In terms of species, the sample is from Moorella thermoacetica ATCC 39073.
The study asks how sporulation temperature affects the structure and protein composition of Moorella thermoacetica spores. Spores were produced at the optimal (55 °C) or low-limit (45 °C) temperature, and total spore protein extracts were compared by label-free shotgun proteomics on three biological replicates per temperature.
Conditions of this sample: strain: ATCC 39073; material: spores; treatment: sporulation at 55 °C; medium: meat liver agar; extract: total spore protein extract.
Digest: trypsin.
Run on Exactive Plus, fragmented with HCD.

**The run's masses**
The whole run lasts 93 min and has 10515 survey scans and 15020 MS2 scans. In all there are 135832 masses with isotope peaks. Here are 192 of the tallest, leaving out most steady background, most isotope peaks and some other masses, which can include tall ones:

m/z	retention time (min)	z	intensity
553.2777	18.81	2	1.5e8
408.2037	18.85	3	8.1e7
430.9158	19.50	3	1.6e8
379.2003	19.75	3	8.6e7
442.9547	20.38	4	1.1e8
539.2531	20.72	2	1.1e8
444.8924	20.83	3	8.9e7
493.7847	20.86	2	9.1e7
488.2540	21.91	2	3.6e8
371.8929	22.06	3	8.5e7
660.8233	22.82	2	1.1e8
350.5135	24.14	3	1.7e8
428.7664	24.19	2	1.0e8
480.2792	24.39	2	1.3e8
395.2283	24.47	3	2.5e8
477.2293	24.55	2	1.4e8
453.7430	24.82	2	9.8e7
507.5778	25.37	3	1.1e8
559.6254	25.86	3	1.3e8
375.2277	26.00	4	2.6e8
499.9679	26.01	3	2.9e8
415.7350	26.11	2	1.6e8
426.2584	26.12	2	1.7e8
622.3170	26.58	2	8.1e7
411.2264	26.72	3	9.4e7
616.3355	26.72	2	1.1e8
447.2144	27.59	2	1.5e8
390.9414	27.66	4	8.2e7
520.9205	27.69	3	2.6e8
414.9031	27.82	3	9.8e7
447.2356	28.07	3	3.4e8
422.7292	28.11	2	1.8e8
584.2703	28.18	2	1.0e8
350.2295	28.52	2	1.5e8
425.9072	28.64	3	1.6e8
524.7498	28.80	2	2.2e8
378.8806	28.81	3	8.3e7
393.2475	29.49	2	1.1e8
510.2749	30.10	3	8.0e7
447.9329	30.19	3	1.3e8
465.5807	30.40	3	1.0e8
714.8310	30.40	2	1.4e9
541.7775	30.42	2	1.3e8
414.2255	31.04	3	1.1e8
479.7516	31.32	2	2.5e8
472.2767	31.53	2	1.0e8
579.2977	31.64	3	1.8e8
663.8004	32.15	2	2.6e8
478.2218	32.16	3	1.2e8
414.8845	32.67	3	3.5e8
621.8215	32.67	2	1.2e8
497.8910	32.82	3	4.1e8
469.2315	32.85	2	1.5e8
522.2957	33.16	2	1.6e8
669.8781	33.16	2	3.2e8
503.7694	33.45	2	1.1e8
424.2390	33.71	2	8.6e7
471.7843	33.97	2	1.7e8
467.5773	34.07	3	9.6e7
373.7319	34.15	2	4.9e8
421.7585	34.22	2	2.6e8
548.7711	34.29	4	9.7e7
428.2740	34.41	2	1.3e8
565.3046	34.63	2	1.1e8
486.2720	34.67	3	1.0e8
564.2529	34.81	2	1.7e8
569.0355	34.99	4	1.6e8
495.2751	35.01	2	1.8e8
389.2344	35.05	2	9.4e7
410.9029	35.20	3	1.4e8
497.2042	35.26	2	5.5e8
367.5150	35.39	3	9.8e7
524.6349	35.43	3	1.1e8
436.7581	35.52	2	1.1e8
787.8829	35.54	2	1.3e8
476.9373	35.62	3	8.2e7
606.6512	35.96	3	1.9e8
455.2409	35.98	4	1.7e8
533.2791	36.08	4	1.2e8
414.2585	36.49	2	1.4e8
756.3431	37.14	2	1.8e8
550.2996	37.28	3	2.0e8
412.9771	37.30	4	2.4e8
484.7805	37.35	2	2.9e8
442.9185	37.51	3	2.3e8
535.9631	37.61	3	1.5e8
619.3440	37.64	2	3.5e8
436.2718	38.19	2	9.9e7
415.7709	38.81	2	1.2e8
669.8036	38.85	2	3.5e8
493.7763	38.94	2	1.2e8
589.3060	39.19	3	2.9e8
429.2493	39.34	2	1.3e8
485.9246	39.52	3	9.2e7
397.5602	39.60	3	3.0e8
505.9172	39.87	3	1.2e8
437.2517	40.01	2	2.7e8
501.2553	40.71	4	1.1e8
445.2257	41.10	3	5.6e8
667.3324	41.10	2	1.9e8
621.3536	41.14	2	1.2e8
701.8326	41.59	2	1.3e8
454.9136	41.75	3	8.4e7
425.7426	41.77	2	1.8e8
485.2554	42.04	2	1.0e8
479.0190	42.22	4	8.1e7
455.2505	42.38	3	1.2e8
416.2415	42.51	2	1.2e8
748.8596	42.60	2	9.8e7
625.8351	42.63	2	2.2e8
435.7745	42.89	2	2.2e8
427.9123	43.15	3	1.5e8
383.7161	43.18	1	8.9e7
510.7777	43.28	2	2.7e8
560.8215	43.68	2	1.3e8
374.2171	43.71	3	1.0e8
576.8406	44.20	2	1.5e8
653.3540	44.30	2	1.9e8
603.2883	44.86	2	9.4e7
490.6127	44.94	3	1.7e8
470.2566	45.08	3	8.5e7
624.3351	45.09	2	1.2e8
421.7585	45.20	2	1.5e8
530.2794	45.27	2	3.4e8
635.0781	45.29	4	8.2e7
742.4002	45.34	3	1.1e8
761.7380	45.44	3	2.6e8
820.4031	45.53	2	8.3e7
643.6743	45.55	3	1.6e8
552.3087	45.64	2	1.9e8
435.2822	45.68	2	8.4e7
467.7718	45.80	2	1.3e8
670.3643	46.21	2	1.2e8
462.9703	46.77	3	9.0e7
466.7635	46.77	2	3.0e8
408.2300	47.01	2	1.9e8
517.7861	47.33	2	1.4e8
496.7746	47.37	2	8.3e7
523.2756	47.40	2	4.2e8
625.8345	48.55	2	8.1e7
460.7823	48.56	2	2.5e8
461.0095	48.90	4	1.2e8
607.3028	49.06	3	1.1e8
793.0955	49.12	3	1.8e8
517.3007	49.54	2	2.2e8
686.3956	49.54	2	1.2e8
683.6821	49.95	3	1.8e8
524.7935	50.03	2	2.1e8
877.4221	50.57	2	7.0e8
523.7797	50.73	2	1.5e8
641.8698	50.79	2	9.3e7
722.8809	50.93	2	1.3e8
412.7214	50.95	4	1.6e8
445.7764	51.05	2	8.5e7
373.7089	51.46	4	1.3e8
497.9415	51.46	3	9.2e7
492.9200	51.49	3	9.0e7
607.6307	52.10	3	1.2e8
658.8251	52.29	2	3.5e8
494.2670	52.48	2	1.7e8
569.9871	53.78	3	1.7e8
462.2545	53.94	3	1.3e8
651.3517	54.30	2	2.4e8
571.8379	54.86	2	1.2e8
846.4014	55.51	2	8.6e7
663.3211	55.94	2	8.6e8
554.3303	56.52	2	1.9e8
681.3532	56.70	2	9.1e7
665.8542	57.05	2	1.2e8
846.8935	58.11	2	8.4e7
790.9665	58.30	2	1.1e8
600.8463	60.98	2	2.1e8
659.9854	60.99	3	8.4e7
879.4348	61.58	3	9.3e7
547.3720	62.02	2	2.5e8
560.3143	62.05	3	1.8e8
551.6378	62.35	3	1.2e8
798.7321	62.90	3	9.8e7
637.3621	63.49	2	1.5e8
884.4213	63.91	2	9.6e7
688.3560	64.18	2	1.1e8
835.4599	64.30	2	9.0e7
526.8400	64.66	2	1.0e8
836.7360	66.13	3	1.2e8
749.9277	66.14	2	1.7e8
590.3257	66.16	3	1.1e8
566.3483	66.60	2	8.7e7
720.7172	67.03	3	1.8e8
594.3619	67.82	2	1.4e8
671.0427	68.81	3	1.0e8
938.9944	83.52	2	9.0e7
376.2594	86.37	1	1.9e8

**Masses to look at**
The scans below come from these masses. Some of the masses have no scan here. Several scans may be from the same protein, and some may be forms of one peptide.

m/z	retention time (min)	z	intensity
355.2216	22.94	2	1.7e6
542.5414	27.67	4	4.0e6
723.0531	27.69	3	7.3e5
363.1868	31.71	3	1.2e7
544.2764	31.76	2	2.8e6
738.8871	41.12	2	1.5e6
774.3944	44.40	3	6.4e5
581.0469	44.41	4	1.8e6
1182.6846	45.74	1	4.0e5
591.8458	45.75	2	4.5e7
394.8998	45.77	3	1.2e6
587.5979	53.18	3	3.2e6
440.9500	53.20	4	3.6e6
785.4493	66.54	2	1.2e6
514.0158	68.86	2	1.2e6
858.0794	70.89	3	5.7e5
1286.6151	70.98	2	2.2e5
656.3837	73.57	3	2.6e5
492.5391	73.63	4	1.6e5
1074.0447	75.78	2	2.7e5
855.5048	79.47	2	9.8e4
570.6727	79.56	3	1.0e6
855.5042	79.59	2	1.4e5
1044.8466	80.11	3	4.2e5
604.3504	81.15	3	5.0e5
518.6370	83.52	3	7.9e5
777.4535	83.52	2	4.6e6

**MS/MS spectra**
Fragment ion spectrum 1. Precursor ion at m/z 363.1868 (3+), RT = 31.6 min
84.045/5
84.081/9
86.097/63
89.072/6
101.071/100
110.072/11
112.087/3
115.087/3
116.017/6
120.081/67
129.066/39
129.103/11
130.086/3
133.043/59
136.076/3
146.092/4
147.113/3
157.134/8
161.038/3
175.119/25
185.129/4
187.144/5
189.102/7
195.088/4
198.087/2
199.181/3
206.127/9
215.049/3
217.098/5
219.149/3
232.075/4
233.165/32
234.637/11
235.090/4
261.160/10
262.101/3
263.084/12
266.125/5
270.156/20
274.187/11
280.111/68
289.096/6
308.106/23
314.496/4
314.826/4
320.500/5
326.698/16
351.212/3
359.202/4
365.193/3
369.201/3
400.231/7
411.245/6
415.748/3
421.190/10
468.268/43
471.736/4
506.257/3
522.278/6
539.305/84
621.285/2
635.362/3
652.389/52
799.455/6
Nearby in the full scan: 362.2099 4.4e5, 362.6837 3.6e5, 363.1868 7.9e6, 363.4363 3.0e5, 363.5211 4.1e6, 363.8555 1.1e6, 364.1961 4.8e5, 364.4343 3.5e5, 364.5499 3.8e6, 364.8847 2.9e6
Best match: GAC[Carbamidomethyl]FLAGHVR [confident]
Peak identities:
84.045/5 ?
84.081/9 ?
86.097/63 L/I immonium
89.072/6 ?
101.071/100 a2
110.072/11 H immonium
112.087/3 R-NH3 immonium
115.087/3 ?
116.017/6 ?
120.081/67 F immonium
129.066/39 b2
129.103/11 ?
130.086/3 ?
133.043/59 C(cam) immonium
136.076/3 ?
146.092/4 ?
147.113/3 ?
157.134/8 internal LA-CO
161.038/3 ?
175.119/25 y1
185.129/4 internal LA
187.144/5 ?
189.102/7 ?
195.088/4 internal GH
198.087/2 ?
199.181/3 ?
206.127/9 y3²⁺
215.049/3 ?
217.098/5 ?
219.149/3 ?
232.075/4 internal AC[Carbamidomethyl]
233.165/32 internal FL-CO
234.637/11 y4²⁺
235.090/4 ?
261.160/10 internal FL
262.101/3 ?
263.084/12 ?
266.125/5 internal AGH
270.156/20 y5²⁺
274.187/11 y2
280.111/68 internal C[Carbamidomethyl]F-CO
289.096/6 b3
308.106/23 internal C[Carbamidomethyl]F
314.496/4 ?
314.826/4 ?
320.500/5 y8³⁺
326.698/16 y6²⁺
351.212/3 ?
359.202/4 ?
365.193/3 internal AGHV
369.201/3 ?
400.231/7 y7²⁺
411.245/6 y3
415.748/3 ?
421.190/10 internal C[Carbamidomethyl]FL
468.268/43 y4
471.736/4 y8-NH3²⁺
506.257/3 ?
522.278/6 y5-NH3
539.305/84 y5
621.285/2 ?
635.362/3 y6-NH3
652.389/52 y6
799.455/6 y7

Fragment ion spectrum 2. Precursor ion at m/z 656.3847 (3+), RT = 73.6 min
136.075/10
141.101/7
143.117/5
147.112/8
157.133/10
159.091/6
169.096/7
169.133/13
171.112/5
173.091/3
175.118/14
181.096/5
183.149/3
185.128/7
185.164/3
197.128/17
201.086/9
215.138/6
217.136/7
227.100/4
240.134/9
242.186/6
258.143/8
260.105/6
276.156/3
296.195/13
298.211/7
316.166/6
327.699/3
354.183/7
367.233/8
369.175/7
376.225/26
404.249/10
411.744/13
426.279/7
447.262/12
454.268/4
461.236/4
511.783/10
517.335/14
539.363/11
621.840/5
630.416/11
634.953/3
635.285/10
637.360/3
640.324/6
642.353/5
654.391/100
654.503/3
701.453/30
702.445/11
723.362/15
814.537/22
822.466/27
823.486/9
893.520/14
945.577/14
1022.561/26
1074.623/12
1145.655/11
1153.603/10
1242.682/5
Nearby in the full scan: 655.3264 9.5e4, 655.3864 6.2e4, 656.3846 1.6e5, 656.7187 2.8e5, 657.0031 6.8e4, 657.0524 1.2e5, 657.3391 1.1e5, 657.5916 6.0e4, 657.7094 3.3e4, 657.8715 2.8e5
Best match: RVVALDPAAEMLAILKEK [confident]
Peak identities:
136.075/10 ?
141.101/7 internal PA-CO
143.117/5 internal VA-CO
147.112/8 y1
157.133/10 internal AL-CO
159.091/6 ?
169.096/7 internal PA
169.133/13 ?
171.112/5 internal VA
173.091/3 internal AE-CO
175.118/14 ?
181.096/5 ?
183.149/3 ?
185.128/7 internal AL
185.164/3 ?
197.128/17 ?
201.086/9 internal AE
215.138/6 ?
217.136/7 ?
227.100/4 ?
240.134/9 internal PAA
242.186/6 internal LK
258.143/8 y2-H2O
260.105/6 ?
276.156/3 y2
296.195/13 ?
298.211/7 internal LAI
316.166/6 internal MLA
327.699/3 b6²⁺
354.183/7 ?
367.233/8 ?
369.175/7 internal PAAE
376.225/26 b7²⁺
404.249/10 y3
411.744/13 b8²⁺
426.279/7 b4
447.262/12 b9²⁺
454.268/4 ?
461.236/4 ?
511.783/10 b10²⁺
517.335/14 y4
539.363/11 b5
621.840/5 ?
630.416/11 y5
634.953/3 ?
635.285/10 ?
637.360/3 b6-NH3
640.324/6 ?
642.353/5 ?
654.391/100 b6
654.503/3 ?
701.453/30 y6
702.445/11 ?
723.362/15 ?
814.537/22 y7
822.466/27 ?
823.486/9 ?
893.520/14 b9
945.577/14 y8
1022.561/26 b10
1074.623/12 y9
1145.655/11 y10
1153.603/10 b11
1242.682/5 ?

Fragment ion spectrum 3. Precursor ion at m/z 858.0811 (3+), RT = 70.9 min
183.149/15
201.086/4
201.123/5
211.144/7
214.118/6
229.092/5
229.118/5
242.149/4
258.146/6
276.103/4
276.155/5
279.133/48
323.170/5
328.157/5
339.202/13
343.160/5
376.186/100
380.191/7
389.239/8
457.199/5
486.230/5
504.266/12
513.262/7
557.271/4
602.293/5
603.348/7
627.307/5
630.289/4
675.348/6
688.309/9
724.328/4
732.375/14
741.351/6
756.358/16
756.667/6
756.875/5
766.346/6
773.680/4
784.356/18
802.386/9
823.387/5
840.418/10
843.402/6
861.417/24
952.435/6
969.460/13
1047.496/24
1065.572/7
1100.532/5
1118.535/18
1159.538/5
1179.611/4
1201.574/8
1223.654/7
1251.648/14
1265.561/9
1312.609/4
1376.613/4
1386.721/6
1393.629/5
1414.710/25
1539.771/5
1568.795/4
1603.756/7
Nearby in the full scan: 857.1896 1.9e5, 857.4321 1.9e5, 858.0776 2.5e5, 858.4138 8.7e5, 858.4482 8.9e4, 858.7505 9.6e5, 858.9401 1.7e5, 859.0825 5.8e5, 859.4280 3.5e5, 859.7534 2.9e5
Best match: AAAEGINNVEPIQM[Oxidation]AWEEVDLEK [confident]
Peak identities:
183.149/15 ?
201.086/4 ?
201.123/5 ?
211.144/7 ?
214.118/6 b3
229.092/5 ?
229.118/5 ?
242.149/4 ?
258.146/6 y2-H2O
276.103/4 ?
276.155/5 y2
279.133/48 ?
323.170/5 ?
328.157/5 ?
339.202/13 internal PIQ
343.160/5 b4
376.186/100 ?
380.191/7 ?
389.239/8 y3
457.199/5 ?
486.230/5 ?
504.266/12 y4
513.262/7 b6
557.271/4 internal PIQM[Oxidation]A
602.293/5 ?
603.348/7 ?
627.307/5 b7
630.289/4 ?
675.348/6 ?
688.309/9 y11-H2O²⁺
724.328/4 b8-NH3
732.375/14 y6
741.351/6 b8
756.358/16 ?
756.667/6 ?
756.875/5 ?
766.346/6 ?
773.680/4 ?
784.356/18 ?
802.386/9 y13²⁺
823.387/5 b9-NH3
840.418/10 b9
843.402/6 y7-H2O
861.417/24 y7
952.435/6 b10-NH3
969.460/13 b10
1047.496/24 y8
1065.572/7 ?
1100.532/5 y9-H2O
1118.535/18 y9
1159.538/5 ?
1179.611/4 ?
1201.574/8 y10-CH4SO
1223.654/7 ?
1251.648/14 ?
1265.561/9 y10
1312.609/4 ?
1376.613/4 ?
1386.721/6 ?
1393.629/5 y11
1414.710/25 ?
1539.771/5 y13-CH4SO
1568.795/4 ?
1603.756/7 y13

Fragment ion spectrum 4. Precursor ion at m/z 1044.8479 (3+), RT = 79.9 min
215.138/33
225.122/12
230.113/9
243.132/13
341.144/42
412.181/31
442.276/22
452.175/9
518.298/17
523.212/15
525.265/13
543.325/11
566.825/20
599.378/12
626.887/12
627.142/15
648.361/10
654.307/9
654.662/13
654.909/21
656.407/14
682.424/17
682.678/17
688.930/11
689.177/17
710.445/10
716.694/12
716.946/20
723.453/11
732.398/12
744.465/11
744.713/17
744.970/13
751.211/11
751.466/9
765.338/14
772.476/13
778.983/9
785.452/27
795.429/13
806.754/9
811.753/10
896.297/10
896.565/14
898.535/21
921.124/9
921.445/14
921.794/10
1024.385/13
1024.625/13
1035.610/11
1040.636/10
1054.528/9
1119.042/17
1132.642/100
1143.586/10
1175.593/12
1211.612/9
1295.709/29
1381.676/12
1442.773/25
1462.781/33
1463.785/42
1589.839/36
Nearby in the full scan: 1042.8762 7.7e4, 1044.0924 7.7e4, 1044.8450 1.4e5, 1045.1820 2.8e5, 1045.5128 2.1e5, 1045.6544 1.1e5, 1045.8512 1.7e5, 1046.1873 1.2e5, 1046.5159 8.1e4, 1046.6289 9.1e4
Best match: ELEPDQAIEEM[Oxidation]EIFFYPHLELTPAVR [confident]
Peak identities:
215.138/33 a2
225.122/12 b2-H2O
230.113/9 ?
243.132/13 b2
341.144/42 internal PDQ
412.181/31 internal PDQA
442.276/22 y4
452.175/9 ?
518.298/17 y9²⁺
523.212/15 ?
525.265/13 internal PDQAI
543.325/11 y5
566.825/20 y10²⁺
599.378/12 ?
626.887/12 ?
627.142/15 ?
648.361/10 y11²⁺
654.307/9 internal PDQAIE
654.662/13 ?
654.909/21 ?
656.407/14 y6
682.424/17 ?
682.678/17 ?
688.930/11 ?
689.177/17 ?
710.445/10 ?
716.694/12 ?
716.946/20 ?
723.453/11 ?
732.398/12 ?
744.465/11 ?
744.713/17 ?
744.970/13 ?
751.211/11 ?
751.466/9 ?
765.338/14 b7-H2O
772.476/13 ?
778.983/9 ?
785.452/27 y7
795.429/13 y13²⁺
806.754/9 ?
811.753/10 ?
896.297/10 ?
896.565/14 ?
898.535/21 y8
921.124/9 y23³⁺
921.445/14 ?
921.794/10 ?
1024.385/13 ?
1024.625/13 ?
1035.610/11 ?
1040.636/10 ?
1054.528/9 y17²⁺
1119.042/17 y18²⁺
1132.642/100 y10
1143.586/10 y19-CH4SO²⁺
1175.593/12 y19²⁺
1211.612/9 ?
1295.709/29 y11
1381.676/12 ?
1442.773/25 y12
1462.781/33 ?
1463.785/42 ?
1589.839/36 y13

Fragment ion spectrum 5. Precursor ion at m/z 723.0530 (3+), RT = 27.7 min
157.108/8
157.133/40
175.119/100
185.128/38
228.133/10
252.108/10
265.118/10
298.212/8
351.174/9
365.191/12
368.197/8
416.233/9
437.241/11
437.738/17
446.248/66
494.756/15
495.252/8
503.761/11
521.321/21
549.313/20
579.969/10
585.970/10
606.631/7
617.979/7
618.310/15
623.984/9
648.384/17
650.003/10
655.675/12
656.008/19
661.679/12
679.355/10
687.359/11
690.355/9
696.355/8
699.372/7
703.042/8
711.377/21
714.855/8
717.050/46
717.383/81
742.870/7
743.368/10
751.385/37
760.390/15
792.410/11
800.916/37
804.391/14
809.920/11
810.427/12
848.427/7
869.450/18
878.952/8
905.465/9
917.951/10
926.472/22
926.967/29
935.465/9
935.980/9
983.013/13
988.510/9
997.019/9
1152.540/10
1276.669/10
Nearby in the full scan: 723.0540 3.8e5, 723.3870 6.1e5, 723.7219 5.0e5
Best match: AIINHVQANTVN[Deamidated]GRYPSRR [probable]
Peak identities:
157.108/8 y1-H2O
157.133/40 a2
175.119/100 y1
185.128/38 b2
228.133/10 internal IN
252.108/10 internal NH
265.118/10 ?
298.212/8 b3
351.174/9 ?
365.191/12 internal INH
368.197/8 ?
416.233/9 ?
437.241/11 y7-H2O²⁺
437.738/17 y7-NH3²⁺
446.248/66 y7²⁺
494.756/15 y8-H2O²⁺
495.252/8 y8-NH3²⁺
503.761/11 y8²⁺
521.321/21 a5
549.313/20 b5
579.969/10 ?
585.970/10 ?
606.631/7 ?
617.979/7 ?
618.310/15 ?
623.984/9 y16³⁺
648.384/17 b6
650.003/10 ?
655.675/12 ?
656.008/19 ?
661.679/12 y17³⁺
679.355/10 ?
687.359/11 y12-H2O²⁺
690.355/9 ?
696.355/8 y12²⁺
699.372/7 y18³⁺
703.042/8 ?
711.377/21 ?
714.855/8 ?
717.050/46 precursor-H2O³⁺
717.383/81 precursor-NH3³⁺
742.870/7 ?
743.368/10 ?
751.385/37 y13-H2O²⁺
760.390/15 y13²⁺
792.410/11 ?
800.916/37 y14-H2O²⁺
804.391/14 ?
809.920/11 y14²⁺
810.427/12 y14²⁺ M+1
848.427/7 ?
869.450/18 y15-H2O²⁺
878.952/8 ?
905.465/9 ?
917.951/10 ?
926.472/22 y16-H2O²⁺
926.967/29 y16-NH3²⁺
935.465/9 y16²⁺
935.980/9 ?
983.013/13 y17-H2O²⁺
988.510/9 y8-H2O
997.019/9 b18²⁺
1152.540/10 ?
1276.669/10 b12

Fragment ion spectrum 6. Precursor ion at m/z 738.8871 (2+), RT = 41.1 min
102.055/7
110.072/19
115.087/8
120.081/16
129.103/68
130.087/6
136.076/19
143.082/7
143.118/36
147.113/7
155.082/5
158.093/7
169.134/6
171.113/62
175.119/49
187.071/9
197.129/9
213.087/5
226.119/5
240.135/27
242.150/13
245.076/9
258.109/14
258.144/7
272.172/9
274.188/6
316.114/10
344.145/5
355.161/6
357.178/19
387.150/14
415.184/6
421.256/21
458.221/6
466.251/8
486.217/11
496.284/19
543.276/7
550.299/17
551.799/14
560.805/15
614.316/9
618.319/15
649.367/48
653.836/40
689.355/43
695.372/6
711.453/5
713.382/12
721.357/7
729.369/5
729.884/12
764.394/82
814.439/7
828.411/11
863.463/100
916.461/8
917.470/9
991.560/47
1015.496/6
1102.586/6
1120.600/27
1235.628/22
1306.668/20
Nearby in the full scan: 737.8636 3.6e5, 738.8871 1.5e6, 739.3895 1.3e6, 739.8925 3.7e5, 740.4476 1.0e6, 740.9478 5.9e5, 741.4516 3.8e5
Best match: VAADEKVDVEFVR [confident]
Peak identities:
102.055/7 E immonium
110.072/19 ?
115.087/8 internal AA-CO
120.081/16 F immonium
129.103/68 ?
130.087/6 ?
136.076/19 ?
143.082/7 internal AA
143.118/36 a2
147.113/7 ?
155.082/5 ?
158.093/7 y1-NH3
169.134/6 ?
171.113/62 b2
175.119/49 y1
187.071/9 internal AD
197.129/9 ?
213.087/5 ?
226.119/5 ?
240.135/27 internal EK-H2O
242.150/13 b3
245.076/9 internal DE
258.109/14 internal AAD
258.144/7 internal EK
272.172/9 ?
274.188/6 y2
316.114/10 internal ADE
344.145/5 internal DVE
355.161/6 ?
357.178/19 b4
387.150/14 internal AADE
415.184/6 ?
421.256/21 y3
458.221/6 ?
466.251/8 ?
486.217/11 b5
496.284/19 y8²⁺
543.276/7 ?
550.299/17 y4
551.799/14 y9-H2O²⁺
560.805/15 y9²⁺
614.316/9 b6
618.319/15 y10²⁺
649.367/48 y5
653.836/40 y11²⁺
689.355/43 y12²⁺
695.372/6 b7-H2O
711.453/5 ?
713.382/12 b7
721.357/7 ?
729.369/5 ?
729.884/12 precursor-H2O²⁺
764.394/82 y6
814.439/7 ?
828.411/11 b8
863.463/100 y7
916.461/8 ?
917.470/9 ?
991.560/47 y8
1015.496/6 ?
1102.586/6 y9-H2O
1120.600/27 y9
1235.628/22 y10
1306.668/20 y11

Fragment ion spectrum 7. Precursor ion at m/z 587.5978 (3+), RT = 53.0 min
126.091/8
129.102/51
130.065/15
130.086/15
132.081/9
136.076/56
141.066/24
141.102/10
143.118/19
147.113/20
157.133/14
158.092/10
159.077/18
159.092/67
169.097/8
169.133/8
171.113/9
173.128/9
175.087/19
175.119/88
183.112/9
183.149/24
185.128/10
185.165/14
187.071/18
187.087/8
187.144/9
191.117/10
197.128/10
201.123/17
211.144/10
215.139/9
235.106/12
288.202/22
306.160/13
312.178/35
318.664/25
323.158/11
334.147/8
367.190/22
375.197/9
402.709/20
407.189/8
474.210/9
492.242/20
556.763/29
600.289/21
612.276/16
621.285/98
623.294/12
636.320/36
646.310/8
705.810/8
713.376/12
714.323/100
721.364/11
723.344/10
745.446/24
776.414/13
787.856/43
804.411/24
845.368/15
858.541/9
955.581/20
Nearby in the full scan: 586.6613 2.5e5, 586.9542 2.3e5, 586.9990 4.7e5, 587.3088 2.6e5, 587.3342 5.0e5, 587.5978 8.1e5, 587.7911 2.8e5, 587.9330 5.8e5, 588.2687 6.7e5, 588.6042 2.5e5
Best match: ADFWEEAWREEHR [confident]
Peak identities:
126.091/8 ?
129.102/51 ?
130.065/15 ?
130.086/15 ?
132.081/9 ?
136.076/56 ?
141.066/24 ?
141.102/10 ?
143.118/19 ?
147.113/20 ?
157.133/14 ?
158.092/10 y1-NH3
159.077/18 a2
159.092/67 W immonium
169.097/8 ?
169.133/8 ?
171.113/9 ?
173.128/9 ?
175.087/19 ?
175.119/88 y1
183.112/9 ?
183.149/24 ?
185.128/10 ?
185.165/14 ?
187.071/18 b2
187.087/8 ?
187.144/9 ?
191.117/10 ?
197.128/10 ?
201.123/17 ?
211.144/10 ?
215.139/9 ?
235.106/12 ?
288.202/22 ?
306.160/13 ?
312.178/35 y2
318.664/25 ?
323.158/11 ?
334.147/8 ?
367.190/22 ?
375.197/9 ?
402.709/20 ?
407.189/8 ?
474.210/9 ?
492.242/20 y7²⁺
556.763/29 y8²⁺
600.289/21 ?
612.276/16 y9-H2O²⁺
621.285/98 y9²⁺
623.294/12 ?
636.320/36 ?
646.310/8 ?
705.810/8 y10-NH3²⁺
713.376/12 ?
714.323/100 y10²⁺
721.364/11 ?
723.344/10 ?
745.446/24 ?
776.414/13 ?
787.856/43 y11²⁺
804.411/24 ?
845.368/15 y12²⁺
858.541/9 ?
955.581/20 ?

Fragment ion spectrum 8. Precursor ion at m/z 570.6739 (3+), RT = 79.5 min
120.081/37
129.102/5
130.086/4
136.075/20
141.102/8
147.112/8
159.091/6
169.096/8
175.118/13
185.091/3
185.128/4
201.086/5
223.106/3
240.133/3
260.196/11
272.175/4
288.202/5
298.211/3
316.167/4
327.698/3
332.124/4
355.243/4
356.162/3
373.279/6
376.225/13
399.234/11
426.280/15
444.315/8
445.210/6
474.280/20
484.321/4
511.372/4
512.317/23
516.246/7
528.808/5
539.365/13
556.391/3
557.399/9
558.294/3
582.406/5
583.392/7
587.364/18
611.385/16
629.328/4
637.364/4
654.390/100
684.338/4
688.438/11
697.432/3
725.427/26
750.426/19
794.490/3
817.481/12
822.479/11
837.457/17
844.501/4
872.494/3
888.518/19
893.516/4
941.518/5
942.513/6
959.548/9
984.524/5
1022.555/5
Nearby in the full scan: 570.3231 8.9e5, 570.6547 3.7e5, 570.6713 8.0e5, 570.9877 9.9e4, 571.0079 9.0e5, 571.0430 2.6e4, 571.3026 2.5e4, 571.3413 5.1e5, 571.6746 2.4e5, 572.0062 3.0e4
Compared with scan 2, this peptide measures about 257.13 Da lighter. Shared peaks include scan 2's b4, b5, b6, b6²⁺, b7²⁺, b9, b10 and y1. Moved by the same mass: scan 2's y4 to 260.196 (y2 here), y5 to 373.279 (y3 here), y6 to 444.315 (y4 here), y7 to 557.399 (y5 here), y8 to 688.438 (y6 here).
Best match: RVVALDPAAEMLAILK [probable]
Peak identities:
120.081/37 b2-NH3²⁺
129.102/5 y1-H2O
130.086/4 y1-NH3
136.075/20 ?
141.102/8 internal PA-CO
147.112/8 y1
159.091/6 ?
169.096/8 internal PA
175.118/13 ?
185.091/3 ?
185.128/4 internal AL
201.086/5 internal AE
223.106/3 ?
240.133/3 internal PAA
260.196/11 y2
272.175/4 ?
288.202/5 ?
298.211/3 internal LAI
316.167/4 internal MLA
327.698/3 b6²⁺
332.124/4 internal AEM
355.243/4 b3
356.162/3 ?
373.279/6 y3
376.225/13 b7²⁺
399.234/11 ?
426.280/15 b4
444.315/8 y4
445.210/6 internal AEML
474.280/20 ?
484.321/4 ?
511.372/4 a5
512.317/23 ?
516.246/7 ?
528.808/5 y10²⁺
539.365/13 b5
556.391/3 ?
557.399/9 y5
558.294/3 ?
582.406/5 ?
583.392/7 ?
587.364/18 ?
611.385/16 ?
629.328/4 ?
637.364/4 b6-NH3
654.390/100 b6
684.338/4 ?
688.438/11 y6
697.432/3 ?
725.427/26 ?
750.426/19 ?
794.490/3 a8
817.481/12 y7
822.479/11 b8
837.457/17 ?
844.501/4 ?
872.494/3 ?
888.518/19 y8
893.516/4 b9
941.518/5 ?
942.513/6 ?
959.548/9 y9
984.524/5 ?
1022.555/5 b10
Further peaks fit a co-eluting peptide: RIELVNFSYLWLR (3+), giving y1 175.118, y2 288.202, b3 399.234, y3 474.280, b4 512.317, y4 587.364, b5 611.385, b6 725.427, y5 750.426, y6 837.457, b7 872.494, y7 984.524

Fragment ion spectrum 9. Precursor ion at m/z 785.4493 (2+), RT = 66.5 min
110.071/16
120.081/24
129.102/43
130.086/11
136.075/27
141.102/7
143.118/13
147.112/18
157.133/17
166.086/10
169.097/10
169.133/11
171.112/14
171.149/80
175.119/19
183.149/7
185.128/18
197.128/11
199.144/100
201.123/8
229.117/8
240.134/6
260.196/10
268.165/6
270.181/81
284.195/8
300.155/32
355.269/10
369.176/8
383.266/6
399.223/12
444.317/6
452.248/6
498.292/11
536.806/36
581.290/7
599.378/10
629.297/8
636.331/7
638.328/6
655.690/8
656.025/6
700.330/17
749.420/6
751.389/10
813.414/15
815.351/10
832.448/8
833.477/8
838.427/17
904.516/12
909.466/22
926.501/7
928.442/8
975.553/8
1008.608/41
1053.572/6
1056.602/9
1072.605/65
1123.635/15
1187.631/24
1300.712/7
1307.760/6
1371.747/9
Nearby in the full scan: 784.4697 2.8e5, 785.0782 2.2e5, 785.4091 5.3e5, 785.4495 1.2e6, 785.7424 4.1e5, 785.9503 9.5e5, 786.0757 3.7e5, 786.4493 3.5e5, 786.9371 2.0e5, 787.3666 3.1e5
Relative to scan 8, the neutral mass is about 140.12 Da lighter. Recurring here: that scan's y1, y2 and y4.
Best match: VVALDPAAEM[Oxidation]LAILK [confident]
Peak identities:
110.071/16 ?
120.081/24 ?
129.102/43 y1-H2O
130.086/11 y1-NH3
136.075/27 ?
141.102/7 internal PA-CO
143.118/13 internal VA-CO
147.112/18 y1
157.133/17 internal AL-CO
166.086/10 ?
169.097/10 internal PA
169.133/11 ?
171.112/14 internal VA
171.149/80 a2
175.119/19 ?
183.149/7 ?
185.128/18 internal AL
197.128/11 ?
199.144/100 b2
201.123/8 internal LD-CO
229.117/8 internal LD
240.134/6 internal PAA
260.196/10 y2
268.165/6 ?
270.181/81 b3
284.195/8 internal VAL
300.155/32 internal ALD
355.269/10 y3-H2O
369.176/8 internal PAAE
383.266/6 b4
399.223/12 internal VALD
444.317/6 y4
452.248/6 ?
498.292/11 b5
536.806/36 y10²⁺
581.290/7 ?
599.378/10 ?
629.297/8 internal PAAEM[Oxidation]L
636.331/7 ?
638.328/6 ?
655.690/8 ?
656.025/6 ?
700.330/17 ?
749.420/6 ?
751.389/10 ?
813.414/15 ?
815.351/10 ?
832.448/8 ?
833.477/8 y7
838.427/17 ?
904.516/12 y8
909.466/22 ?
926.501/7 ?
928.442/8 ?
975.553/8 y9
1008.608/41 y10-CH4SO
1053.572/6 ?
1056.602/9 ?
1072.605/65 y10
1123.635/15 y11-CH4SO
1187.631/24 y11
1300.712/7 y12
1307.760/6 y13-CH4SO
1371.747/9 y13

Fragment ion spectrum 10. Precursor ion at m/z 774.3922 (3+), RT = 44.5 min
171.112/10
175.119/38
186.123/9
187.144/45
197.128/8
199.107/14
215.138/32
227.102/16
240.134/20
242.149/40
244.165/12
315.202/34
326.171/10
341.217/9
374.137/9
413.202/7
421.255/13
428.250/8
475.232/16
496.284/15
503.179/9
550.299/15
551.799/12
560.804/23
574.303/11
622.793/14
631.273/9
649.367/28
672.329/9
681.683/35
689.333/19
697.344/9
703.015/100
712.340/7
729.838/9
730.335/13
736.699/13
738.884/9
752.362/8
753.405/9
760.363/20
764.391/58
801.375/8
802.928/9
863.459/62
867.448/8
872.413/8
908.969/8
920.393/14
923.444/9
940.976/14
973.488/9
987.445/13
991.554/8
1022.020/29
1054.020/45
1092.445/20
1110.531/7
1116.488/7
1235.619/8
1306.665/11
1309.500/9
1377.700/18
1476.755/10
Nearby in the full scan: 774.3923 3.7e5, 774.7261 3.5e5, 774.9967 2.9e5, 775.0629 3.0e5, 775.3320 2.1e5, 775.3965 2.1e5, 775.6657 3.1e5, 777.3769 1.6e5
Against scan 6, this peptide measures about 844.40 Da heavier. Shared peaks include that scan's y5, y6, y7, y8, y8²⁺, y9²⁺, y10 and y11.
Best match: ITPEM[Oxidation]EKVAADEKVDVEFVR [confident]
Peak identities:
171.112/10 internal VA
175.119/38 y1
186.123/9 ?
187.144/45 a2
197.128/8 b2-H2O
199.107/14 internal TP
215.138/32 b2
227.102/16 internal PE
240.134/20 ?
242.149/40 internal VAA
244.165/12 ?
315.202/34 ?
326.171/10 ?
341.217/9 ?
374.137/9 internal PEM[Oxidation]
413.202/7 ?
421.255/13 y3
428.250/8 internal EKVA
475.232/16 ?
496.284/15 y8²⁺
503.179/9 internal PEM[Oxidation]E
550.299/15 y4
551.799/12 y9-H2O²⁺
560.804/23 y9²⁺
574.303/11 ?
622.793/14 ?
631.273/9 internal PEM[Oxidation]EK
649.367/28 y5
672.329/9 ?
681.683/35 ?
689.333/19 ?
697.344/9 ?
703.015/100 y18³⁺
712.340/7 ?
729.838/9 ?
730.335/13 ?
736.699/13 y19³⁺
738.884/9 y13²⁺
752.362/8 ?
753.405/9 ?
760.363/20 ?
764.391/58 y6
801.375/8 ?
802.928/9 y14²⁺
863.459/62 y7
867.448/8 y15²⁺
872.413/8 ?
908.969/8 y16-CH4SO²⁺
920.393/14 ?
923.444/9 ?
940.976/14 y16²⁺
973.488/9 ?
987.445/13 ?
991.554/8 y8
1022.020/29 y18-CH4SO²⁺
1054.020/45 y18²⁺
1092.445/20 ?
1110.531/7 ?
1116.488/7 ?
1235.619/8 y10
1306.665/11 y11
1309.500/9 ?
1377.700/18 y12
1476.755/10 y13

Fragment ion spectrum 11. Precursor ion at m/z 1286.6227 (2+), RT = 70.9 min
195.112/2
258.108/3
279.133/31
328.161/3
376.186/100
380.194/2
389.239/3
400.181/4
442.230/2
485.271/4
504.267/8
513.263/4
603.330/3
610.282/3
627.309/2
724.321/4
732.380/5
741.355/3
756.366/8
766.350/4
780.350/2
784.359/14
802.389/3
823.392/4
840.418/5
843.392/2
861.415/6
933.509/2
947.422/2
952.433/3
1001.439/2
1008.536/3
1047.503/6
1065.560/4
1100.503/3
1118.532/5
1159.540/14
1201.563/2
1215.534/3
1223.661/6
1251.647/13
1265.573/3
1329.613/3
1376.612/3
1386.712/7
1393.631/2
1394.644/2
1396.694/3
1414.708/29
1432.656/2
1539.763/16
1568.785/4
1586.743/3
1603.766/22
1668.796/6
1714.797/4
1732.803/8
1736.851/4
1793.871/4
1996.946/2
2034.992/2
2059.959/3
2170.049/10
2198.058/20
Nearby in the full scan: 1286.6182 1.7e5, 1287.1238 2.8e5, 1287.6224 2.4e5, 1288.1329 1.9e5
The same neutral mass as scan 3, in a different charge state and at about the same time. The peaks in common include that scan's y6, y7, y8, y9, y10, y11, y13 and y13²⁺.
Best match: AAAEGINNVEPIQM[Oxidation]AWEEVDLEK [probable]
Peak identities:
195.112/2 ?
258.108/3 internal AEG
279.133/31 ?
328.161/3 internal NNV
376.186/100 ?
380.194/2 ?
389.239/3 y3
400.181/4 b5
442.230/2 ?
485.271/4 a6
504.267/8 y4
513.263/4 b6
603.330/3 y5
610.282/3 b7-NH3
627.309/2 b7
724.321/4 b8-NH3
732.380/5 y6
741.355/3 b8
756.366/8 ?
766.350/4 ?
780.350/2 ?
784.359/14 ?
802.389/3 y13²⁺
823.392/4 b9-NH3
840.418/5 b9
843.392/2 ?
861.415/6 y7
933.509/2 ?
947.422/2 ?
952.433/3 b10-NH3
1001.439/2 ?
1008.536/3 ?
1047.503/6 y8
1065.560/4 ?
1100.503/3 ?
1118.532/5 y9
1159.540/14 ?
1201.563/2 ?
1215.534/3 ?
1223.661/6 ?
1251.647/13 ?
1265.573/3 y10
1329.613/3 ?
1376.612/3 y11-NH3
1386.712/7 ?
1393.631/2 y11
1394.644/2 y11 M+1
1396.694/3 ?
1414.708/29 ?
1432.656/2 ?
1539.763/16 y13-CH4SO
1568.785/4 ?
1586.743/3 y13-NH3
1603.766/22 y13
1668.796/6 ?
1714.797/4 y14-H2O
1732.803/8 y14
1736.851/4 ?
1793.871/4 ?
1996.946/2 ?
2034.992/2 ?
2059.959/3 y17
2170.049/10 ?
2198.058/20 ?

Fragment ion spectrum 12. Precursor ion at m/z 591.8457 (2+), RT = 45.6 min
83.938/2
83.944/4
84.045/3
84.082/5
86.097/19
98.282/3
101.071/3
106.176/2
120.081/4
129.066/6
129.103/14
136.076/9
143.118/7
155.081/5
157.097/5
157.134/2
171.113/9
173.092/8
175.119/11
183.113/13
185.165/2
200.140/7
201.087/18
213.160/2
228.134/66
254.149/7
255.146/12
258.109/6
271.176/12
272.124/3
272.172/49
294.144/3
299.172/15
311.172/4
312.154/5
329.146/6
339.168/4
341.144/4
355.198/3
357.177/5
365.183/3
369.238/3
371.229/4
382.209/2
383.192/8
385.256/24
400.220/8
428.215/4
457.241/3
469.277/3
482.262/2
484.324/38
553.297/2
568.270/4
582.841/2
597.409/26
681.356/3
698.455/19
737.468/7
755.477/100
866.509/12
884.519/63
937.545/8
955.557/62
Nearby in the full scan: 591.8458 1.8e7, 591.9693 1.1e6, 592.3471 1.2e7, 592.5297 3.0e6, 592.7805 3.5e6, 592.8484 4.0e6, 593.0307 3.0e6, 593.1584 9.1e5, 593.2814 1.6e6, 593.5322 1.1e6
Best match: AGVAEGTIVIPR [confident]
Peak identities:
83.938/2 ?
83.944/4 ?
84.045/3 E-H2O immonium
84.082/5 ?
86.097/19 L/I immonium
98.282/3 ?
101.071/3 a2
106.176/2 ?
120.081/4 ?
129.066/6 b2
129.103/14 internal GV-CO
136.076/9 ?
143.118/7 internal VA-CO
155.081/5 ?
157.097/5 internal GV
157.134/2 ?
171.113/9 internal VA
173.092/8 internal AE-CO
175.119/11 y1
183.113/13 ?
185.165/2 internal IV-CO
200.140/7 a3
201.087/18 internal AE
213.160/2 internal IV
228.134/66 b3
254.149/7 ?
255.146/12 y2-NH3
258.109/6 internal AEG
271.176/12 a4
272.124/3 ?
272.172/49 y2
294.144/3 ?
299.172/15 b4
311.172/4 ?
312.154/5 ?
329.146/6 ?
339.168/4 ?
341.144/4 ?
355.198/3 ?
357.177/5 internal GVAE
365.183/3 ?
369.238/3 y7-H2O²⁺
371.229/4 internal GTIV
382.209/2 ?
383.192/8 ?
385.256/24 y3
400.220/8 a5
428.215/4 b5
457.241/3 ?
469.277/3 y9-H2O²⁺
482.262/2 ?
484.324/38 y4
553.297/2 ?
568.270/4 b7-H2O
582.841/2 precursor-H2O²⁺
597.409/26 y5
681.356/3 b8-H2O
698.455/19 y6
737.468/7 y7-H2O
755.477/100 y7
866.509/12 y8-H2O
884.519/63 y8
937.545/8 y9-H2O
955.557/62 y9

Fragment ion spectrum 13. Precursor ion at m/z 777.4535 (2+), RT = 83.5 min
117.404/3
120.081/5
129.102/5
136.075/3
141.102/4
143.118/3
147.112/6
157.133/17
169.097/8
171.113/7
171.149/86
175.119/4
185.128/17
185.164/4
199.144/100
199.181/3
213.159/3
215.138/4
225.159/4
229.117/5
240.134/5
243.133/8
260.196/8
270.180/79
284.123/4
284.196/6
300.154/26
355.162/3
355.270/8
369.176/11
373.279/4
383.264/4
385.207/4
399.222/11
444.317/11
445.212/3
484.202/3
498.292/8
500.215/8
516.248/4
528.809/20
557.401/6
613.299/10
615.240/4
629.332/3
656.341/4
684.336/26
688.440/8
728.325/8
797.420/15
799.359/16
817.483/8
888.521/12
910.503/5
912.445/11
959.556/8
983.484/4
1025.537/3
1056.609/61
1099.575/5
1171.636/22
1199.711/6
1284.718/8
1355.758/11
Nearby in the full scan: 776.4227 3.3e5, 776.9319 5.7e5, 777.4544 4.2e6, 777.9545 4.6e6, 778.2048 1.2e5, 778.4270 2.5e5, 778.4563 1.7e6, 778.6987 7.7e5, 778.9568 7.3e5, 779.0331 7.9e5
Compared with scan 9, this peptide measures about 15.99 Da lighter. The peaks in common include scan 9's b2, b3, b4, b5, y1, y2 and y4. Shifted by that mass, divided by the ion's charge: scan 9's y7 to 817.483, y8 to 888.521, y9 to 959.556, y10 to 1056.609, y10²⁺ to 528.809.
Best match: VVALDPAAEMLAILK [confident]
Peak identities:
117.404/3 ?
120.081/5 ?
129.102/5 y1-H2O
136.075/3 ?
141.102/4 internal PA-CO
143.118/3 internal VA-CO
147.112/6 y1
157.133/17 internal AL-CO
169.097/8 internal PA
171.113/7 internal VA
171.149/86 a2
175.119/4 ?
185.128/17 internal AL
185.164/4 ?
199.144/100 b2
199.181/3 ?
213.159/3 ?
215.138/4 ?
225.159/4 ?
229.117/5 internal LD
240.134/5 internal PAA
243.133/8 ?
260.196/8 y2
270.180/79 b3
284.123/4 internal DPA
284.196/6 internal VAL
300.154/26 internal ALD
355.162/3 internal DPAA
355.270/8 y3-H2O
369.176/11 internal PAAE
373.279/4 y3
383.264/4 b4
385.207/4 ?
399.222/11 internal VALD
444.317/11 y4
445.212/3 internal AEML
484.202/3 ?
498.292/8 b5
500.215/8 internal PAAEM
516.248/4 ?
528.809/20 y10²⁺
557.401/6 y5
613.299/10 internal PAAEML
615.240/4 ?
629.332/3 ?
656.341/4 ?
684.336/26 ?
688.440/8 y6
728.325/8 ?
797.420/15 ?
799.359/16 ?
817.483/8 y7
888.521/12 y8
910.503/5 ?
912.445/11 ?
959.556/8 y9
983.484/4 ?
1025.537/3 ?
1056.609/61 y10
1099.575/5 ?
1171.636/22 y11
1199.711/6 ?
1284.718/8 y12
1355.758/11 y13

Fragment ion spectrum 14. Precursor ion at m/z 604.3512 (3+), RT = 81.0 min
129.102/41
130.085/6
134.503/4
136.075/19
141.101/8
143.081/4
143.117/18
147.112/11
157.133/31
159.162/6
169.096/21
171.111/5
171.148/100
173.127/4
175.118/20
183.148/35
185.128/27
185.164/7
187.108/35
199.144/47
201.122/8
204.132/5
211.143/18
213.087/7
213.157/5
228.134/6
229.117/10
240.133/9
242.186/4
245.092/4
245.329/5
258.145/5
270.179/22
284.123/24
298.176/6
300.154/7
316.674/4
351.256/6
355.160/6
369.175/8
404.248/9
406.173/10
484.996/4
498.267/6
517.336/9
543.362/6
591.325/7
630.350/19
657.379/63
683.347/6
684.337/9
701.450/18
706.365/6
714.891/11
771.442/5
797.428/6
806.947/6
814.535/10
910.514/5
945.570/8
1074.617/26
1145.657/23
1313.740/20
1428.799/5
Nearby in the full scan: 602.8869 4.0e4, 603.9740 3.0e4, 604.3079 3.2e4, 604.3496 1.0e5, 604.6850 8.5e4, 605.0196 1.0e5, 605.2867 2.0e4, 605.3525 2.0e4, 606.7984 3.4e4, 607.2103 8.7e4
Against scan 2, the neutral mass is about 156.10 Da lighter. Recurring here: that scan's y1, y3, y4, y6, y7, y8, y9 and y10. Moved by the same mass: scan 2's b4 to 270.179 (b3 here).
Best match: VVALDPAAEMLAILKEK [confident]
Peak identities:
129.102/41 y1-H2O
130.085/6 y1-NH3
134.503/4 ?
136.075/19 ?
141.101/8 internal PA-CO
143.081/4 internal AA
143.117/18 internal VA-CO
147.112/11 y1
157.133/31 internal AL-CO
159.162/6 ?
169.096/21 internal PA
171.111/5 internal VA
171.148/100 a2
173.127/4 ?
175.118/20 ?
183.148/35 ?
185.128/27 internal AL
185.164/7 ?
187.108/35 ?
199.144/47 b2
201.122/8 internal LD-CO
204.132/5 ?
211.143/18 ?
213.087/7 internal DP
213.157/5 ?
228.134/6 ?
229.117/10 internal LD
240.133/9 internal PAA
242.186/4 a3
245.092/4 ?
245.329/5 ?
258.145/5 y2-H2O
270.179/22 b3
284.123/24 internal DPA
298.176/6 ?
300.154/7 internal ALD
316.674/4 ?
351.256/6 ?
355.160/6 internal DPAA
369.175/8 internal PAAE
404.248/9 y3
406.173/10 ?
484.996/4 ?
498.267/6 ?
517.336/9 y4
543.362/6 ?
591.325/7 ?
630.350/19 ?
657.379/63 y12²⁺
683.347/6 ?
684.337/9 ?
701.450/18 y6
706.365/6 y13-NH3²⁺
714.891/11 y13²⁺
771.442/5 y14²⁺
797.428/6 ?
806.947/6 y15²⁺
814.535/10 y7
910.514/5 ?
945.570/8 y8
1074.617/26 y9
1145.657/23 y10
1313.740/20 y12
1428.799/5 ?

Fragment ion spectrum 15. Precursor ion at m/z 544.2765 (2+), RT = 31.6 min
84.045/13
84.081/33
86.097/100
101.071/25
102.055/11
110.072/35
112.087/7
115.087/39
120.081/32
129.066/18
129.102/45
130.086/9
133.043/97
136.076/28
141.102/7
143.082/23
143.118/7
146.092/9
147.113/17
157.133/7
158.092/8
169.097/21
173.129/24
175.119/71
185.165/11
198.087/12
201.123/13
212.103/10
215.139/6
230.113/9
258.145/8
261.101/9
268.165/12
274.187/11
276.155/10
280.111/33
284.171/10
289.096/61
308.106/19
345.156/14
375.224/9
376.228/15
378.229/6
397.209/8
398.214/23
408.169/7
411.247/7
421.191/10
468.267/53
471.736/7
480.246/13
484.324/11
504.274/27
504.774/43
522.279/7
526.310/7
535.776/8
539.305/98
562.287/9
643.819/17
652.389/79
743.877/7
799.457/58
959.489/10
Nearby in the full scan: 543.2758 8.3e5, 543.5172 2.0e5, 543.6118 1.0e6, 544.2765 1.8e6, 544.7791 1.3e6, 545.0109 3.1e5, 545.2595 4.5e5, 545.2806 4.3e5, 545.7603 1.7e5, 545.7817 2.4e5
The same neutral mass as scan 1, at another charge and at about the same time. Recurring here: that scan's b3, y1, y2, y3, y4, y5, y6 and y7.
Best match: GAC[Carbamidomethyl]FLAGHVR [confident]
Peak identities:
84.045/13 ?
84.081/33 ?
86.097/100 L/I immonium
101.071/25 a2
102.055/11 ?
110.072/35 H immonium
112.087/7 R-NH3 immonium
115.087/39 ?
120.081/32 F immonium
129.066/18 b2
129.102/45 ?
130.086/9 ?
133.043/97 C(cam) immonium
136.076/28 ?
141.102/7 ?
143.082/23 ?
143.118/7 ?
146.092/9 ?
147.113/17 ?
157.133/7 ?
158.092/8 y1-NH3
169.097/21 ?
173.129/24 ?
175.119/71 y1
185.165/11 ?
198.087/12 ?
201.123/13 ?
212.103/10 ?
215.139/6 ?
230.113/9 ?
258.145/8 ?
261.101/9 a3
268.165/12 ?
274.187/11 y2
276.155/10 ?
280.111/33 internal C[Carbamidomethyl]F-CO
284.171/10 ?
289.096/61 b3
308.106/19 internal C[Carbamidomethyl]F
345.156/14 ?
375.224/9 ?
376.228/15 ?
378.229/6 ?
397.209/8 ?
398.214/23 ?
408.169/7 ?
411.247/7 y3
421.191/10 internal C[Carbamidomethyl]FL
468.267/53 y4
471.736/7 y8-NH3²⁺
480.246/13 y8²⁺
484.324/11 ?
504.274/27 ?
504.774/43 ?
522.279/7 y5-NH3
526.310/7 ?
535.776/8 ?
539.305/98 y5
562.287/9 ?
643.819/17 ?
652.389/79 y6
743.877/7 ?
799.457/58 y7
959.489/10 y8

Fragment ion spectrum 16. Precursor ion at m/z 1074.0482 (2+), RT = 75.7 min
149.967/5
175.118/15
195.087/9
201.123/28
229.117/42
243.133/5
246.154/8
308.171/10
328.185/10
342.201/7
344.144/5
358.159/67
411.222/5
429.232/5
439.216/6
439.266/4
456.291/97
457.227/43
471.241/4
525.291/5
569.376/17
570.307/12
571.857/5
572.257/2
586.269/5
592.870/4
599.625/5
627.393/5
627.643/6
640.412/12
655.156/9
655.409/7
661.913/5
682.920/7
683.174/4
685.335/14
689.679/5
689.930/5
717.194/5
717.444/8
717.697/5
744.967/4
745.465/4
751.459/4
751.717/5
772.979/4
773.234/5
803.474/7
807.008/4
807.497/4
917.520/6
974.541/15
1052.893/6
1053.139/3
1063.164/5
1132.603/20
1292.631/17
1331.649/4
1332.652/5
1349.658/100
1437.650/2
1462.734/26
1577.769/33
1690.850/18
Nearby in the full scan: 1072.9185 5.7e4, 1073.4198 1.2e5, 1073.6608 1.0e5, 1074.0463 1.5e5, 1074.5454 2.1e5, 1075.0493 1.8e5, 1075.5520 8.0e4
Best match: DLEVLDIGC[Carbamidomethyl]GTGNYALPLAR [confident]
Peak identities:
149.967/5 ?
175.118/15 y1
195.087/9 ?
201.123/28 a2
229.117/42 b2
243.133/5 internal LE
246.154/8 y2
308.171/10 ?
328.185/10 internal VLD
342.201/7 internal LEV
344.144/5 ?
358.159/67 b3
411.222/5 ?
429.232/5 a4
439.216/6 b4-H2O
439.266/4 y4-NH3
456.291/97 y4
457.227/43 b4
471.241/4 ?
525.291/5 ?
569.376/17 y5
570.307/12 b5
571.857/5 ?
572.257/2 ?
586.269/5 ?
592.870/4 ?
599.625/5 ?
627.393/5 ?
627.643/6 ?
640.412/12 y6
655.156/9 ?
655.409/7 ?
661.913/5 ?
682.920/7 ?
683.174/4 ?
685.335/14 b6
689.679/5 ?
689.930/5 ?
717.194/5 ?
717.444/8 ?
717.697/5 ?
744.967/4 ?
745.465/4 ?
751.459/4 ?
751.717/5 ?
772.979/4 ?
773.234/5 ?
803.474/7 y7
807.008/4 ?
807.497/4 ?
917.520/6 y8
974.541/15 y9
1052.893/6 ?
1053.139/3 ?
1063.164/5 ?
1132.603/20 y11
1292.631/17 y12
1331.649/4 y13-H2O
1332.652/5 y13-H2O M+1
1349.658/100 y13
1437.650/2 ?
1462.734/26 y14
1577.769/33 y15
1690.850/18 y16

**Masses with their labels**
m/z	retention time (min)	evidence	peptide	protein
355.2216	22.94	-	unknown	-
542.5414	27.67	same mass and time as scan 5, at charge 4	AIINHVQANTVN[Deamidated]GRYPSRR	Methyltransferase domain-containing protein (Q2RHZ2)
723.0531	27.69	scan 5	AIINHVQANTVN[Deamidated]GRYPSRR	Methyltransferase domain-containing protein (Q2RHZ2)
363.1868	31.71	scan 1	GAC[Carbamidomethyl]FLAGHVR	Methyltransferase domain-containing protein (Q2RHZ2)
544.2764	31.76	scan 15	GAC[Carbamidomethyl]FLAGHVR	Methyltransferase domain-containing protein (Q2RHZ2)
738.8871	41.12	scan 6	VAADEKVDVEFVR	bzaB
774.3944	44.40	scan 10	ITPEM[Oxidation]EKVAADEKVDVEFVR	bzaB
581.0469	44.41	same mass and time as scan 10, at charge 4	ITPEM[Oxidation]EKVAADEKVDVEFVR	bzaB
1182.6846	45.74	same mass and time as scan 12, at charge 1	AGVAEGTIVIPR	bzaB
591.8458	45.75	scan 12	AGVAEGTIVIPR	bzaB
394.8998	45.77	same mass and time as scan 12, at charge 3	AGVAEGTIVIPR	bzaB
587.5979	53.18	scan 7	ADFWEEAWREEHR	Methyltransferase domain-containing protein (Q2RHZ2)
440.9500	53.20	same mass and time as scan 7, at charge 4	ADFWEEAWREEHR	Methyltransferase domain-containing protein (Q2RHZ2)
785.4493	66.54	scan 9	VVALDPAAEM[Oxidation]LAILK	Methyltransferase domain-containing protein (Q2RHZ2)
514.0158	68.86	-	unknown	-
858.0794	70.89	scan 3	AAAEGINNVEPIQM[Oxidation]AWEEVDLEK	Methyltransferase domain-containing protein (Q2RHZ2)
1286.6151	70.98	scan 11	AAAEGINNVEPIQM[Oxidation]AWEEVDLEK	Methyltransferase domain-containing protein (Q2RHZ2)
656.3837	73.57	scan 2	RVVALDPAAEMLAILKEK	Methyltransferase domain-containing protein (Q2RHZ2)
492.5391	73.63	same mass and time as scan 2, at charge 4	RVVALDPAAEMLAILKEK	Methyltransferase domain-containing protein (Q2RHZ2)
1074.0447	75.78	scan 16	DLEVLDIGC[Carbamidomethyl]GTGNYALPLAR	Methyltransferase domain-containing protein (Q2RHZ2)
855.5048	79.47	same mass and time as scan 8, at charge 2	RVVALDPAAEMLAILK	Methyltransferase domain-containing protein (Q2RHZ2)
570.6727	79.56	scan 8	RVVALDPAAEMLAILK	Methyltransferase domain-containing protein (Q2RHZ2)
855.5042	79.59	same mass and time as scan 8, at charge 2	RVVALDPAAEMLAILK	Methyltransferase domain-containing protein (Q2RHZ2)
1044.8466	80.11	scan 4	ELEPDQAIEEM[Oxidation]EIFFYPHLELTPAVR	Methyltransferase domain-containing protein (Q2RHZ2)
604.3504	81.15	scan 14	VVALDPAAEMLAILKEK	Methyltransferase domain-containing protein (Q2RHZ2)
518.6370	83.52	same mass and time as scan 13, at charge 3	VVALDPAAEMLAILK	Methyltransferase domain-containing protein (Q2RHZ2)
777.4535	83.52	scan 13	VVALDPAAEMLAILK	Methyltransferase domain-containing protein (Q2RHZ2)

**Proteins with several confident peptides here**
- Scans 1, 2, 3, 4, 5, 7, 8, 9, 11, 13, 14, 15 and 16: 10 peptides of Methyltransferase domain-containing protein (Moth_1645, Q2RHZ2). These scans cover residues 12-24, 77-96, 100-140, 173-182, 233-258 and 260-278 of its 292 residues.
- Scans 6, 10 and 12: 3 peptides of 5-hydroxybenzimidazole synthase BzaB (bzaB, Q2RHR5). These scans cover residues 12-43 of its 426 residues.